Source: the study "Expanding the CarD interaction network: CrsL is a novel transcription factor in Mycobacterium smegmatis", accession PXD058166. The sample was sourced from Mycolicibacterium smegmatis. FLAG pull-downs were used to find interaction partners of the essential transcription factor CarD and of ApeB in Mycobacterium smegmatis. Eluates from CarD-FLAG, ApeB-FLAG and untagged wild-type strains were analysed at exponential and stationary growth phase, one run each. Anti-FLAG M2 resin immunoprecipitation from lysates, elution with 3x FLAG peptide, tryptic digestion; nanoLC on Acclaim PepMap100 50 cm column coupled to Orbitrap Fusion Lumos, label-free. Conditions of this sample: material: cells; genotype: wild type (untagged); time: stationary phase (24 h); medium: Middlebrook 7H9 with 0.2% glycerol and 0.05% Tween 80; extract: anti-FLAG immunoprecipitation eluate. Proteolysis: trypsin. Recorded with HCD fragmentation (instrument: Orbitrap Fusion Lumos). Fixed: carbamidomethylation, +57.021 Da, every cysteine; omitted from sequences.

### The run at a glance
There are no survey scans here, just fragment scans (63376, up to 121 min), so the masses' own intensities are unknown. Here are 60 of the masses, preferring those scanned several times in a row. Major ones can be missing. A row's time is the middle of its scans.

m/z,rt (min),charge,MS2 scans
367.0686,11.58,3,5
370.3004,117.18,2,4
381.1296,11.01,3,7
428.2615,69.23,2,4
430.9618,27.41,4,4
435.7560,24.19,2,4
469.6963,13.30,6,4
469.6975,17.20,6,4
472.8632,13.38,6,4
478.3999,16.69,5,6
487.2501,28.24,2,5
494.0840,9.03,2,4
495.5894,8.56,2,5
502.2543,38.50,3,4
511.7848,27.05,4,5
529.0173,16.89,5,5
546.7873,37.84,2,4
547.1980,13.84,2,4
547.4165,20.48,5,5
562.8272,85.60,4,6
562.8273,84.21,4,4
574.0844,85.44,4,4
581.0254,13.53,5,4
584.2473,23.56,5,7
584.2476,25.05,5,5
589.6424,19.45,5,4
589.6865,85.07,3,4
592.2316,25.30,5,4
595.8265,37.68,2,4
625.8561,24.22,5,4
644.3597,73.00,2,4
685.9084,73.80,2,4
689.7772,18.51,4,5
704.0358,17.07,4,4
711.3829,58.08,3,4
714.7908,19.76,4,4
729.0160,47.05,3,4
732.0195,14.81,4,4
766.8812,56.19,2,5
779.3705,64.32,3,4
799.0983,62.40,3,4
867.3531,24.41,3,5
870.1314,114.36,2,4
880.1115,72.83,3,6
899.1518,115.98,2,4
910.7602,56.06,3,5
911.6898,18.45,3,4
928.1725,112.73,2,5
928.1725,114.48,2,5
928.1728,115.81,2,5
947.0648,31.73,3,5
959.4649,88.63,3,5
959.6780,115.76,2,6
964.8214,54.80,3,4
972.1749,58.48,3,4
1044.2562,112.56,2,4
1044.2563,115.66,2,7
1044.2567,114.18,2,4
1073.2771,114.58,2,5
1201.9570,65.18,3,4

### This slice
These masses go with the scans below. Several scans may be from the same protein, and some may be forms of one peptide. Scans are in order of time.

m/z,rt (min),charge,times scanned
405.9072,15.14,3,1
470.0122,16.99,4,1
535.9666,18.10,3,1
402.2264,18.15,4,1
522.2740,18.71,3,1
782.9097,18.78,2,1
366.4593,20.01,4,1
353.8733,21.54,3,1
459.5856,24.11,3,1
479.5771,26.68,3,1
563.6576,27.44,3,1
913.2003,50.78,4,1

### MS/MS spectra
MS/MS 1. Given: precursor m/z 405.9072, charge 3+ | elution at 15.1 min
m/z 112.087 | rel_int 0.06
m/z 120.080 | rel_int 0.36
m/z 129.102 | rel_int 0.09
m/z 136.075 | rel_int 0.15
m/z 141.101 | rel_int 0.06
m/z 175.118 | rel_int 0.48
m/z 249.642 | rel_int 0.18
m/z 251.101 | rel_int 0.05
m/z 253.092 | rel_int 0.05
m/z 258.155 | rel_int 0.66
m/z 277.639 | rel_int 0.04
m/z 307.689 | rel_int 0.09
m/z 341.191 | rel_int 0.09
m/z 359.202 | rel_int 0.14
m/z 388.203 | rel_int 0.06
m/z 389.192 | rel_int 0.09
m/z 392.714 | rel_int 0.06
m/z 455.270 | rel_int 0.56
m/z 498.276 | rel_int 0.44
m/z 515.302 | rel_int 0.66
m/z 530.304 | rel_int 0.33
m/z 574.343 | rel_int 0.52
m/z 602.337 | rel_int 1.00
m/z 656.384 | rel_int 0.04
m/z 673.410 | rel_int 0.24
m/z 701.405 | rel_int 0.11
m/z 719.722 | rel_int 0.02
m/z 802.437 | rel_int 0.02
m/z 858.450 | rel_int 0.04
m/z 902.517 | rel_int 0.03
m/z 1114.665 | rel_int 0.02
Peak annotations:
175.118	y1 +R
515.302	y4 +PSR
258.155	y4^2
307.689	y5^2 +V
530.304	y10^2
455.270	b5
602.337	b6 +F
701.405	b7 +V
498.276	y4-NH3
249.642	y4-NH3^2
858.450	y8-NH3
574.343	a6
673.410	a7
341.191	internal-PSR
112.087	immonium R-NH3
120.080	immonium F
Hits:
  RALGGFVPSRR [0.99]
Protein: Pyruvate dehydrogenase E1 component (aceE, A0R0B0)

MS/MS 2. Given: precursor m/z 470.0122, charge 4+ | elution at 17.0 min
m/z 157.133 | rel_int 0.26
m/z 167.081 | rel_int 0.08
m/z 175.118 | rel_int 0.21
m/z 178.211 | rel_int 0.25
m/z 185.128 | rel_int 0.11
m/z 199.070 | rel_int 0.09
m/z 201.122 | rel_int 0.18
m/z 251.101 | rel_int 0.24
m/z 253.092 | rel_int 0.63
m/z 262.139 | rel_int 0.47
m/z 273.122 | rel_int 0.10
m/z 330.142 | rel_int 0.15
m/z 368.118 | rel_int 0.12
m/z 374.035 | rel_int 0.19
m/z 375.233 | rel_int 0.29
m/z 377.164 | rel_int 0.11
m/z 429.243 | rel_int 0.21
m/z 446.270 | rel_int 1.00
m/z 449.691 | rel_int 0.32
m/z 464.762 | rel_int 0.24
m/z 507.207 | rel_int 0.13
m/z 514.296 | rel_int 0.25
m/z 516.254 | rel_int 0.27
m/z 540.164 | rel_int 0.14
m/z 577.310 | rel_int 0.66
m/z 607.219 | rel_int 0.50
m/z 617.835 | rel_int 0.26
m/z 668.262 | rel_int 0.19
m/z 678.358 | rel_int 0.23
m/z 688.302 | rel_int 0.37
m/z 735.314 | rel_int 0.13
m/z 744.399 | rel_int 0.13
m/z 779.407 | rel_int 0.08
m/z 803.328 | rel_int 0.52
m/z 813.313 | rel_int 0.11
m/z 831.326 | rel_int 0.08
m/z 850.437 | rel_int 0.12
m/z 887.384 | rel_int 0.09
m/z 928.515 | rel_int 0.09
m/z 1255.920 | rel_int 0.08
Peak annotations:
175.118	y1 +R
375.233	y3 +TV
446.270	y4 +A
577.310	y5 +M
678.358	y6 +T
779.407	y7 +T
850.437	y8 +A
185.128	b2 +AL
429.243	b9^2
928.515	b10 +A
464.762	b10^2
514.296	b11^2 +V
157.133	a2
Hits:
  ALKKGSGSQAVATTMATVR [0.99]
Protein: Pyruvate dehydrogenase E1 component (aceE, A0R0B0)

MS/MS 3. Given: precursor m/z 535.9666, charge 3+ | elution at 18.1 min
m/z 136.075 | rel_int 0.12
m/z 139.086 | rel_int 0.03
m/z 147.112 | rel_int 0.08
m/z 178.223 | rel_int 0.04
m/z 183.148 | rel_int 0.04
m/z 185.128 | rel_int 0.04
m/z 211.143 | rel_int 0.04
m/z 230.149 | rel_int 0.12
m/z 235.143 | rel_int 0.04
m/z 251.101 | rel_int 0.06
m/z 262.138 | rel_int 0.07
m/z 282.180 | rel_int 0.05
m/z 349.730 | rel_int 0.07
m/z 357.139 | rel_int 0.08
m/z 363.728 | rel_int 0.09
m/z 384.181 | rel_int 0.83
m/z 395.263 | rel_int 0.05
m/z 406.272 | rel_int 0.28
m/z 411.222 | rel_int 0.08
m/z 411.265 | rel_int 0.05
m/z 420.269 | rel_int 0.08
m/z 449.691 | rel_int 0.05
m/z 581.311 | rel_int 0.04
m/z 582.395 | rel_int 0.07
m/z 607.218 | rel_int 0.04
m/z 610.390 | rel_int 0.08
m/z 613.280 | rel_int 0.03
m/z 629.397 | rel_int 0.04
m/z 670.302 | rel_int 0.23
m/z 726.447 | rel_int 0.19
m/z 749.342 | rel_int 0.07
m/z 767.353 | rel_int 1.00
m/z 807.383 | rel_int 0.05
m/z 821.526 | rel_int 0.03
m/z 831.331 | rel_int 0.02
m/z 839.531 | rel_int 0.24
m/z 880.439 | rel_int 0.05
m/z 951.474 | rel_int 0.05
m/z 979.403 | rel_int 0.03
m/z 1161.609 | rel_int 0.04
Peak annotations:
147.112	y1 +K
411.222	y3 +TY
613.280	y5 +SD
670.302	y6 +G
767.353	y7 +P
384.181	y7^2
880.439	y8 +L
951.474	y9 +A
1161.609	y11 +PL
581.311	y11^2
230.149	b2 +TK
726.447	b7
363.728	b7^2
839.531	b8 +L
420.269	b8^2
749.342	y7-H2O
821.526	b8-H2O
411.265	b8-H2O^2
183.148	internal-PL-CO
185.128	internal-LA
211.143	internal-PL
282.180	internal-PLA
357.139	internal-PGSD
395.263	internal-PLAL
136.075	immonium Y
Hits:
  TKSKPLALPGSDTYK [0.99]
Protein: Pyruvate dehydrogenase E1 component (aceE, A0R0B0)

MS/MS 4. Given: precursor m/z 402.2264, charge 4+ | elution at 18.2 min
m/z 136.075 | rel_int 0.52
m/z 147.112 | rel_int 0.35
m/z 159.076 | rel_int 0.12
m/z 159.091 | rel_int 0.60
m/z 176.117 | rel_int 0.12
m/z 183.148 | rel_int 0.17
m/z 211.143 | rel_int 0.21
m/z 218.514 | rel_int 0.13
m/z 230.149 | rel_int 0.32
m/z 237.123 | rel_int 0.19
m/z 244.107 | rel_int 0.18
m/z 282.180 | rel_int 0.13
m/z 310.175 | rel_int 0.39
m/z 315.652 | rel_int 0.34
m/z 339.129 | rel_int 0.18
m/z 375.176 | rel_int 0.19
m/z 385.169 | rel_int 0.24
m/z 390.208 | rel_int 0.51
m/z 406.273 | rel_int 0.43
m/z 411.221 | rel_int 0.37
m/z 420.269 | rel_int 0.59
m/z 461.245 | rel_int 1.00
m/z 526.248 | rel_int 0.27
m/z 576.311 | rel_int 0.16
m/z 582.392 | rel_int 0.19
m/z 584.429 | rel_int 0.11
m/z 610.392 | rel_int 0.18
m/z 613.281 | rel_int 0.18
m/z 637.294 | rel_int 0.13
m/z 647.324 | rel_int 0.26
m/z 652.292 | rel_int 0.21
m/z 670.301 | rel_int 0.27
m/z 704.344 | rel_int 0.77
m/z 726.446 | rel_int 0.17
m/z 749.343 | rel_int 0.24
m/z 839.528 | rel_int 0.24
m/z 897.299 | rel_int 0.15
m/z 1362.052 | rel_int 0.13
Same neutral mass as scan 3, in a different charge state and at about the same time. Recurring here: scan 3's b2, b7, b8, b8^2, y1, y3, y5 and y6.
Peak annotations:
147.112	y1 +K
310.175	y2 +Y
411.221	y3 +T
526.248	y4 +D
613.281	y5 +S
670.301	y6 +G
230.149	b2 +TK
726.446	b7
839.528	b8 +L
420.269	b8^2
652.292	y6-H2O
749.343	y7-H2O
375.176	y7-H2O^2
282.180	internal-PLA
136.075	immonium Y
Hits:
  TKSKPLALPGSDTYK [0.99]
Protein: Pyruvate dehydrogenase E1 component (aceE, A0R0B0)

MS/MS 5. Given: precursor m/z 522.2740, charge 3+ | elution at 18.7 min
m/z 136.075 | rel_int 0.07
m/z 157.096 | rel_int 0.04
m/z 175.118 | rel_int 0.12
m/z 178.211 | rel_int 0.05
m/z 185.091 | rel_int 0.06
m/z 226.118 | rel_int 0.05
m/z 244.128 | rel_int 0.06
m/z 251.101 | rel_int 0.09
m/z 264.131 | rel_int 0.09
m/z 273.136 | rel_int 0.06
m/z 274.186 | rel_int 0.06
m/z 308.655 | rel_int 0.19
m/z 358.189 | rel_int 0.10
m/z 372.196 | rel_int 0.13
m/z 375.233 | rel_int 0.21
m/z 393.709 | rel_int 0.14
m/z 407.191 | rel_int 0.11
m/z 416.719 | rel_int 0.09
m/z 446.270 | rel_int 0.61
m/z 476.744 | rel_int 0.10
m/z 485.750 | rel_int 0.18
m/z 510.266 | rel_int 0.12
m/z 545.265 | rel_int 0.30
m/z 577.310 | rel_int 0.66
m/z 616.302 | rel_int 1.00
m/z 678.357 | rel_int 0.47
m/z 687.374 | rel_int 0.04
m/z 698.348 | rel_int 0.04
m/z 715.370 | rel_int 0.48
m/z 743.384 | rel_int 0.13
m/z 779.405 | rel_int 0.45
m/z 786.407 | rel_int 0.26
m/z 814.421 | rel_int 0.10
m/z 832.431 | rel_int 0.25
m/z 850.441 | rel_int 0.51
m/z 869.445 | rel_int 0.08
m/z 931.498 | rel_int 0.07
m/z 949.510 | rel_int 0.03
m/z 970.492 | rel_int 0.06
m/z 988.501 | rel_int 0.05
Relative to scan 2, the neutral mass is about 312.22 Da lighter. The peaks in common include that scan's y1, y3, y4, y5, y6, y7 and y8. Moved by the same mass, divided by the ion's charge: that scan's b9^2 to 273.136 (b6^2 here), b10 to 616.302 (b7 here), b10^2 to 308.655 (b7^2 here), b11^2 to 358.189 (b8^2 here).
Peak annotations:
175.118	y1 +R
274.186	y2 +V
375.233	y3 +T
446.270	y4 +A
577.310	y5 +M
678.357	y6 +T
779.405	y7 +T
850.441	y8 +A
949.510	y9 +V
545.265	b6
273.136	b6^2
616.302	b7 +A
308.655	b7^2
715.370	b8 +V
358.189	b8^2
786.407	b9 +A
393.709	b9^2
988.501	b11 +TT
832.431	y8-H2O
416.719	y8-H2O^2
931.498	y9-H2O
264.131	b6-H2O^2
698.348	b8-NH3
869.445	b10-H2O
970.492	b11-H2O
485.750	b11-H2O^2
687.374	a8
Hits:
  KGSGSQAVATTMATVR [0.99]
Protein: Pyruvate dehydrogenase E1 component (aceE, A0R0B0)

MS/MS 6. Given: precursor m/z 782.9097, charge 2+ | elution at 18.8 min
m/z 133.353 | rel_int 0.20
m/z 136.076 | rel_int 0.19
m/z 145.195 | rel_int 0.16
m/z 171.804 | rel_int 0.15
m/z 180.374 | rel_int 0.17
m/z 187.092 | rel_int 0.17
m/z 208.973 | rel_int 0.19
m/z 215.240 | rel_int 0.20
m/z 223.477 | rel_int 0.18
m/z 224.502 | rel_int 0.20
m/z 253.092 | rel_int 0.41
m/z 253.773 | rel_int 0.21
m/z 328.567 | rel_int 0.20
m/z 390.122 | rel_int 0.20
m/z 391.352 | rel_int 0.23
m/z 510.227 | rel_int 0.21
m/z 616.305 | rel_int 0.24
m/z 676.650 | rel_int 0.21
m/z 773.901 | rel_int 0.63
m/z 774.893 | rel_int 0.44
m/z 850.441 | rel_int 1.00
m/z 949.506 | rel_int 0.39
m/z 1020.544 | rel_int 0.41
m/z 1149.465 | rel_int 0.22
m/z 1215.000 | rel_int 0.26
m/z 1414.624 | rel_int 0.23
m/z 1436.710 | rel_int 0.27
Same neutral mass as scan 5, in a different charge state and at about the same time. Shared peaks include that scan's b7, y8 and y9.
Peak annotations:
850.441	y8
949.506	y9 +V
1020.544	y10 +A
1436.710	y15
616.305	b7
773.901	precursor-H2O^2
Hits:
  KGSGSQAVATTMATVR [0.90]
Protein: Pyruvate dehydrogenase E1 component (aceE, A0R0B0)

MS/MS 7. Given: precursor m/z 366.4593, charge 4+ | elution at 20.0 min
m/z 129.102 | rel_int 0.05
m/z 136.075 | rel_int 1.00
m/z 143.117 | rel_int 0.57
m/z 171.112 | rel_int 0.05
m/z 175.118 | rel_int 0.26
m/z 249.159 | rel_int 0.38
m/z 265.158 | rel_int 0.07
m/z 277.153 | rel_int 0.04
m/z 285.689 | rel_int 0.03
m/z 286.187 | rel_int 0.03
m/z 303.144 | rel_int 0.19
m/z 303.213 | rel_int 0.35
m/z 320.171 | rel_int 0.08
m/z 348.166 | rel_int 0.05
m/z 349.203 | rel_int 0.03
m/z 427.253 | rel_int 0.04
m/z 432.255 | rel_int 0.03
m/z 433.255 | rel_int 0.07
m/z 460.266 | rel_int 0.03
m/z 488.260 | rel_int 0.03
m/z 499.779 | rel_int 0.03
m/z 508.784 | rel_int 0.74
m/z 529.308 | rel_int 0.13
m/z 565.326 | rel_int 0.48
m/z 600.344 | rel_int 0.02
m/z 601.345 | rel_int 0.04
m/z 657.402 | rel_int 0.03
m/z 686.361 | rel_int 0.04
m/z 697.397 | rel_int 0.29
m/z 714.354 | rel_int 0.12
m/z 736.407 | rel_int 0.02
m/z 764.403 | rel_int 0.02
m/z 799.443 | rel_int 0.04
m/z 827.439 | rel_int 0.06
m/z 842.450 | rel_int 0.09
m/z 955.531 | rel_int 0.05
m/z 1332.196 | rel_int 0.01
Peak annotations:
175.118	y1 +R
303.213	y2 +K
432.255	y3 +E
529.308	y4 +P
265.158	y4^2
600.344	y5 +A
697.397	y6 +P
349.203	y6^2
427.253	y7^2 +R
508.784	y8^2 +Y
565.326	y9^2 +L
171.112	b2 +GL
286.187	y2-NH3
499.779	y8-H2O^2
143.117	a2
249.159	internal-LY-CO
277.153	internal-LY
320.171	internal-YR
433.255	internal-LYR
488.260	internal-YRPA
136.075	immonium Y
Hits:
  GLYLYRPAPEKR [0.99]
Protein: Pyruvate dehydrogenase E1 component (aceE, A0R0B0)

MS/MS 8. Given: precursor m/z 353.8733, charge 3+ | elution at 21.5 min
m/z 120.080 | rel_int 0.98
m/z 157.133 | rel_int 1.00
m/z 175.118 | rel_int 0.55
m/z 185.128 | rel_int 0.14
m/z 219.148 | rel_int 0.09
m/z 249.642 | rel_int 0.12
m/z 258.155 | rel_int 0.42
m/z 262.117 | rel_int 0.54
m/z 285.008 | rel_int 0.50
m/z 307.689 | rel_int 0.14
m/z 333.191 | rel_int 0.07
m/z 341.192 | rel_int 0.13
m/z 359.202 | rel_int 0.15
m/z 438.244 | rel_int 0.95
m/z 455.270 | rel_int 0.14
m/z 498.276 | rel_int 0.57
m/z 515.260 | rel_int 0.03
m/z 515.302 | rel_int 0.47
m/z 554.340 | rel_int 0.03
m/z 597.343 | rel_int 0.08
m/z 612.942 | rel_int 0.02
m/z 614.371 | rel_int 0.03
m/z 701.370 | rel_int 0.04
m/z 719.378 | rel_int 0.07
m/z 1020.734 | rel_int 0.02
Against scan 1, the neutral mass is about 156.10 Da lighter. Shared peaks include scan 1's y1, y4, y4^2 and y5^2.
Peak annotations:
175.118	y1 +R
515.302	y4 +PSR
258.155	y4^2
614.371	y5 +V
307.689	y5^2
438.244	y8^2 +GGF
185.128	b2 +AL
498.276	y4-NH3
249.642	y4-NH3^2
597.343	y5-NH3
157.133	a2
262.117	internal-GGF
341.192	internal-PSR
120.080	immonium F
Hits:
  ALGGFVPSRR [0.90]
Protein: Pyruvate dehydrogenase E1 component (aceE, A0R0B0)

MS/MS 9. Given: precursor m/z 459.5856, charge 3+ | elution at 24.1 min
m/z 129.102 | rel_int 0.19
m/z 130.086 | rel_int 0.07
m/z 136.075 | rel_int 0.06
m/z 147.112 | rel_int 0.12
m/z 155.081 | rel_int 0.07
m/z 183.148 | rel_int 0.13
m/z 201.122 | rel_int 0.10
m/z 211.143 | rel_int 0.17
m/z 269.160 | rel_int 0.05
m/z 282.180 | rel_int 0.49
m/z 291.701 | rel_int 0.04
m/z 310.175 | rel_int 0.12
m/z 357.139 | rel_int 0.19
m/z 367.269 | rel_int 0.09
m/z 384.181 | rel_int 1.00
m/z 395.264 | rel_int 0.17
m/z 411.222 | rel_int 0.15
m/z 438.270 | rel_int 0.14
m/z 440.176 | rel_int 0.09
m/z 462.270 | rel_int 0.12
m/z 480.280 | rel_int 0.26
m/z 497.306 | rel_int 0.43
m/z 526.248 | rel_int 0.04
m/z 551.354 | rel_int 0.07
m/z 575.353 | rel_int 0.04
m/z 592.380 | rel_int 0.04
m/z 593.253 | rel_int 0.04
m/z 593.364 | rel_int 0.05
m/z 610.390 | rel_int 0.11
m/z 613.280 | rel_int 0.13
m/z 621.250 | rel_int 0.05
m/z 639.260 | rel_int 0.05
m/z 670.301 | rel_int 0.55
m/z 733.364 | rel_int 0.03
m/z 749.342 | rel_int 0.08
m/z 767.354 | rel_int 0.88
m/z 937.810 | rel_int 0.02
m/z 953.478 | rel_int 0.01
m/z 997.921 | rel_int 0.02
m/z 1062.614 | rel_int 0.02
Compared with scan 4, the neutral mass is about 229.14 Da lighter. Shared peaks include that scan's y1, y2, y3, y4, y5 and y6. Moved by the same mass: that scan's b7 to 497.306 (b5 here), b8 to 610.390 (b6 here).
Peak annotations:
147.112	y1 +K
310.175	y2 +Y
411.222	y3 +T
526.248	y4 +D
613.280	y5 +S
670.301	y6 +G
767.354	y7 +P
384.181	y7^2
497.306	b5
610.390	b6 +L
129.102	y1-H2O
130.086	y1-NH3
749.342	y7-H2O
480.280	b5-NH3
592.380	b6-H2O
593.364	b6-NH3
155.081	internal-PG
183.148	internal-PL-CO
211.143	internal-PL
282.180	internal-PLA
357.139	internal-PGSD
395.264	internal-PLAL
621.250	internal-PGSDTY
136.075	immonium Y
Hits:
  SKPLALPGSDTYK [0.99]
Protein: Pyruvate dehydrogenase E1 component (aceE, A0R0B0)

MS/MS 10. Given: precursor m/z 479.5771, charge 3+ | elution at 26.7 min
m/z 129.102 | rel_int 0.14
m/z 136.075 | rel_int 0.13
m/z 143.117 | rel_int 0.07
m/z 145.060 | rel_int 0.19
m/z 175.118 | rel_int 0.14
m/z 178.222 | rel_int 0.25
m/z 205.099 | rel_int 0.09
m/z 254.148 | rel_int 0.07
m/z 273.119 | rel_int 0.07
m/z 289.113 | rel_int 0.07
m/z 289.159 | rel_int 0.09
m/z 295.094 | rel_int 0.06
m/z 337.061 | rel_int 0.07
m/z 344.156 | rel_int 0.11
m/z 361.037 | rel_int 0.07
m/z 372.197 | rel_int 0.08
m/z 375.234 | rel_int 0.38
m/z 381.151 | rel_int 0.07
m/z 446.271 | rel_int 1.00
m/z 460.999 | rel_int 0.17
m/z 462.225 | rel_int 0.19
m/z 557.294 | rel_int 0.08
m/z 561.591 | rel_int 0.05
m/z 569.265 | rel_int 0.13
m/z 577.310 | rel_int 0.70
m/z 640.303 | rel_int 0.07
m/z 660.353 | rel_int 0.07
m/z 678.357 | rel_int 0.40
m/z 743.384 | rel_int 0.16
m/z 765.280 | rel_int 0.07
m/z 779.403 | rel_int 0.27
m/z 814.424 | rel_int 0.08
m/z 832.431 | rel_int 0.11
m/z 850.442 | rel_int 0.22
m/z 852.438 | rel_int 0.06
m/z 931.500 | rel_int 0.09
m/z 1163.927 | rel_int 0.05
Against scan 5, the neutral mass is about 128.09 Da lighter. Recurring here: scan 5's y1, y3, y4, y5, y6, y7 and y8.
Peak annotations:
175.118	y1 +R
375.234	y3 +TV
446.271	y4 +A
577.310	y5 +M
289.159	y5^2
678.357	y6 +T
779.403	y7 +T
850.442	y8 +A
145.060	b2 +GS
289.113	b4 +GS
660.353	y6-H2O
832.431	y8-H2O
931.500	y9-H2O
569.265	b7-H2O
640.303	b8-H2O
273.119	internal-GSQ
344.156	internal-GSQA
Hits:
  GSGSQAVATTMATVR [0.99]
Protein: Pyruvate dehydrogenase E1 component (aceE, A0R0B0)

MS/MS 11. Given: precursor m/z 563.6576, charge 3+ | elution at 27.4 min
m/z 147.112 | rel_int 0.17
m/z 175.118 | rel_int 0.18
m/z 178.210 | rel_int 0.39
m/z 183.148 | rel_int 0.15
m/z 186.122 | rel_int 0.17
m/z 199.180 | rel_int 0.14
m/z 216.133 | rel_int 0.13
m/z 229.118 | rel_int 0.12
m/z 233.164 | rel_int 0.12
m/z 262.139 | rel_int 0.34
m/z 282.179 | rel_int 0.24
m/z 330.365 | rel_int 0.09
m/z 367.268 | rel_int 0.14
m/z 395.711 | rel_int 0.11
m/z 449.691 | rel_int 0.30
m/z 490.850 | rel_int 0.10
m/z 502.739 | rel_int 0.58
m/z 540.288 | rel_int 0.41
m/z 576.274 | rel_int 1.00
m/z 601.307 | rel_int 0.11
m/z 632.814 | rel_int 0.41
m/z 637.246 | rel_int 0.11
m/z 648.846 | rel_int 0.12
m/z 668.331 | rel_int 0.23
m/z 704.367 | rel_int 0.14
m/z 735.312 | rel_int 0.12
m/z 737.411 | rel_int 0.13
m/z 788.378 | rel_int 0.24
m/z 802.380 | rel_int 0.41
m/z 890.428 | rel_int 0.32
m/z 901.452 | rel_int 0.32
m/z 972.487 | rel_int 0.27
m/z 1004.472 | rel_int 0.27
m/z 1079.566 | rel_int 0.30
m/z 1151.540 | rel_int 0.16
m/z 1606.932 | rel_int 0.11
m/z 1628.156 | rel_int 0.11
Compared with scan 9, the neutral mass is about 312.22 Da heavier. The peaks in common include scan 9's y1. Shifted by that mass, divided by the ion's charge: that scan's y7 to 1079.566 (y10 here), y7^2 to 540.288 (y10^2 here).
Peak annotations:
147.112	y1 +K
1079.566	y10
540.288	y10^2
737.411	y14^2
216.133	b2 +SK
Hits:
  SKPLALPGSDTYKALK [0.60]
Protein: Pyruvate dehydrogenase E1 component (aceE, A0R0B0), if the peptide is right
Probable co-eluting peptide: EAPLHASNVAIFNGETNKADR/4 at m/z 564.29, with y1 175.118, y6 704.367, y8 890.428, y9 1004.472, y10 1151.540

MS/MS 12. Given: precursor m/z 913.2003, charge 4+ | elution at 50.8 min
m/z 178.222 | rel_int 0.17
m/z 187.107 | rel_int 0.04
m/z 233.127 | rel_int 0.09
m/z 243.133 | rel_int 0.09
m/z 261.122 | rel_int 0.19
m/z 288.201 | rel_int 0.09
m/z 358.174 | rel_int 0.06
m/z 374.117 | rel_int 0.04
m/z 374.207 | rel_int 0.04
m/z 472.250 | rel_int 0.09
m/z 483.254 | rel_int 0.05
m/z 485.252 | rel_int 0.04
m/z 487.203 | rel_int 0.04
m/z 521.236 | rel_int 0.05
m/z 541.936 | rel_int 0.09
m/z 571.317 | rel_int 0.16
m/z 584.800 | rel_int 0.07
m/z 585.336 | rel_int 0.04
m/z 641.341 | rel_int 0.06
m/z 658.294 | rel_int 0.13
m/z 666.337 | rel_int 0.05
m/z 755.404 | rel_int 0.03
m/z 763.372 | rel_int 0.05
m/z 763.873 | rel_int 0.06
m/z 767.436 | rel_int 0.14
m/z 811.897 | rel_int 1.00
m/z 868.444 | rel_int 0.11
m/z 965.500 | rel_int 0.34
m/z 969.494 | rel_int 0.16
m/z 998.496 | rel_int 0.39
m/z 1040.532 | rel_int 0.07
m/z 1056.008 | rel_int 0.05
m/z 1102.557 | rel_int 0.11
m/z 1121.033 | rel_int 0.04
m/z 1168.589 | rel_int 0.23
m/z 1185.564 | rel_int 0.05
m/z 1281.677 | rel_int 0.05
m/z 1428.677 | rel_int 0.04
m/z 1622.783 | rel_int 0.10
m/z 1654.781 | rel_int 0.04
Peak annotations:
288.201	y2 +IR
585.336	y5 +APE
868.444	y8 +GPE
965.500	y9 +P
483.254	y9^2
1102.557	y10 +H
1428.677	y12 +YY
763.372	y13^2 +P
1622.783	y14 +P
811.897	y14^2
998.496	y17^2 +PYL
1056.008	y18^2 +D
472.250	b4
571.317	b5 +V
767.436	b7 +PV
969.494	b9 +SD
485.252	b9^2
1040.532	b10 +A
1168.589	b11 +Q
584.800	b11^2
1281.677	b12 +L
641.341	b12^2
1654.781	b15 +EED
187.107	a2
233.127	internal-PY-CO
243.133	internal-LE
261.122	internal-PY
358.174	internal-PPY
374.117	internal-EED
374.207	internal-PYL
487.203	internal-LEED
521.236	internal-PPYY
658.294	internal-PPYYH
763.873	y13^2 M+1
Hits:
  DVTRVPVSDAQLEEDPYLPPYYHPGPEAPEIR [0.99]
Protein: Pyruvate dehydrogenase E1 component (aceE, A0R0B0)

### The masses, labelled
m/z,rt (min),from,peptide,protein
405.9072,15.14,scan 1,RALGGFVPSRR,aceE
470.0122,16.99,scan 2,ALKKGSGSQAVATTMATVR,aceE
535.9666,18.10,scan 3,TKSKPLALPGSDTYK,aceE
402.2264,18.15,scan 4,TKSKPLALPGSDTYK,aceE
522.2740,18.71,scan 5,KGSGSQAVATTMATVR,aceE
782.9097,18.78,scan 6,KGSGSQAVATTMATVR,aceE
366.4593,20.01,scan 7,GLYLYRPAPEKR,aceE
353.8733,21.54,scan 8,ALGGFVPSRR,aceE
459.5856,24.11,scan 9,SKPLALPGSDTYK,aceE
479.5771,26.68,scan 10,GSGSQAVATTMATVR,aceE
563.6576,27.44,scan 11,SKPLALPGSDTYKALK (uncertain),"aceE, if the peptide is right"
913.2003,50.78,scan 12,DVTRVPVSDAQLEEDPYLPPYYHPGPEAPEIR,aceE

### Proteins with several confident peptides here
- Scans 1, 2, 3, 4, 5, 6, 7, 8, 9, 10 and 12: 9 peptides of Pyruvate dehydrogenase E1 component (aceE, A0R0B0). These scans cover residues 452-483, 490-534 and 747-758 of its 929 residues. Scan 11 may belong here too.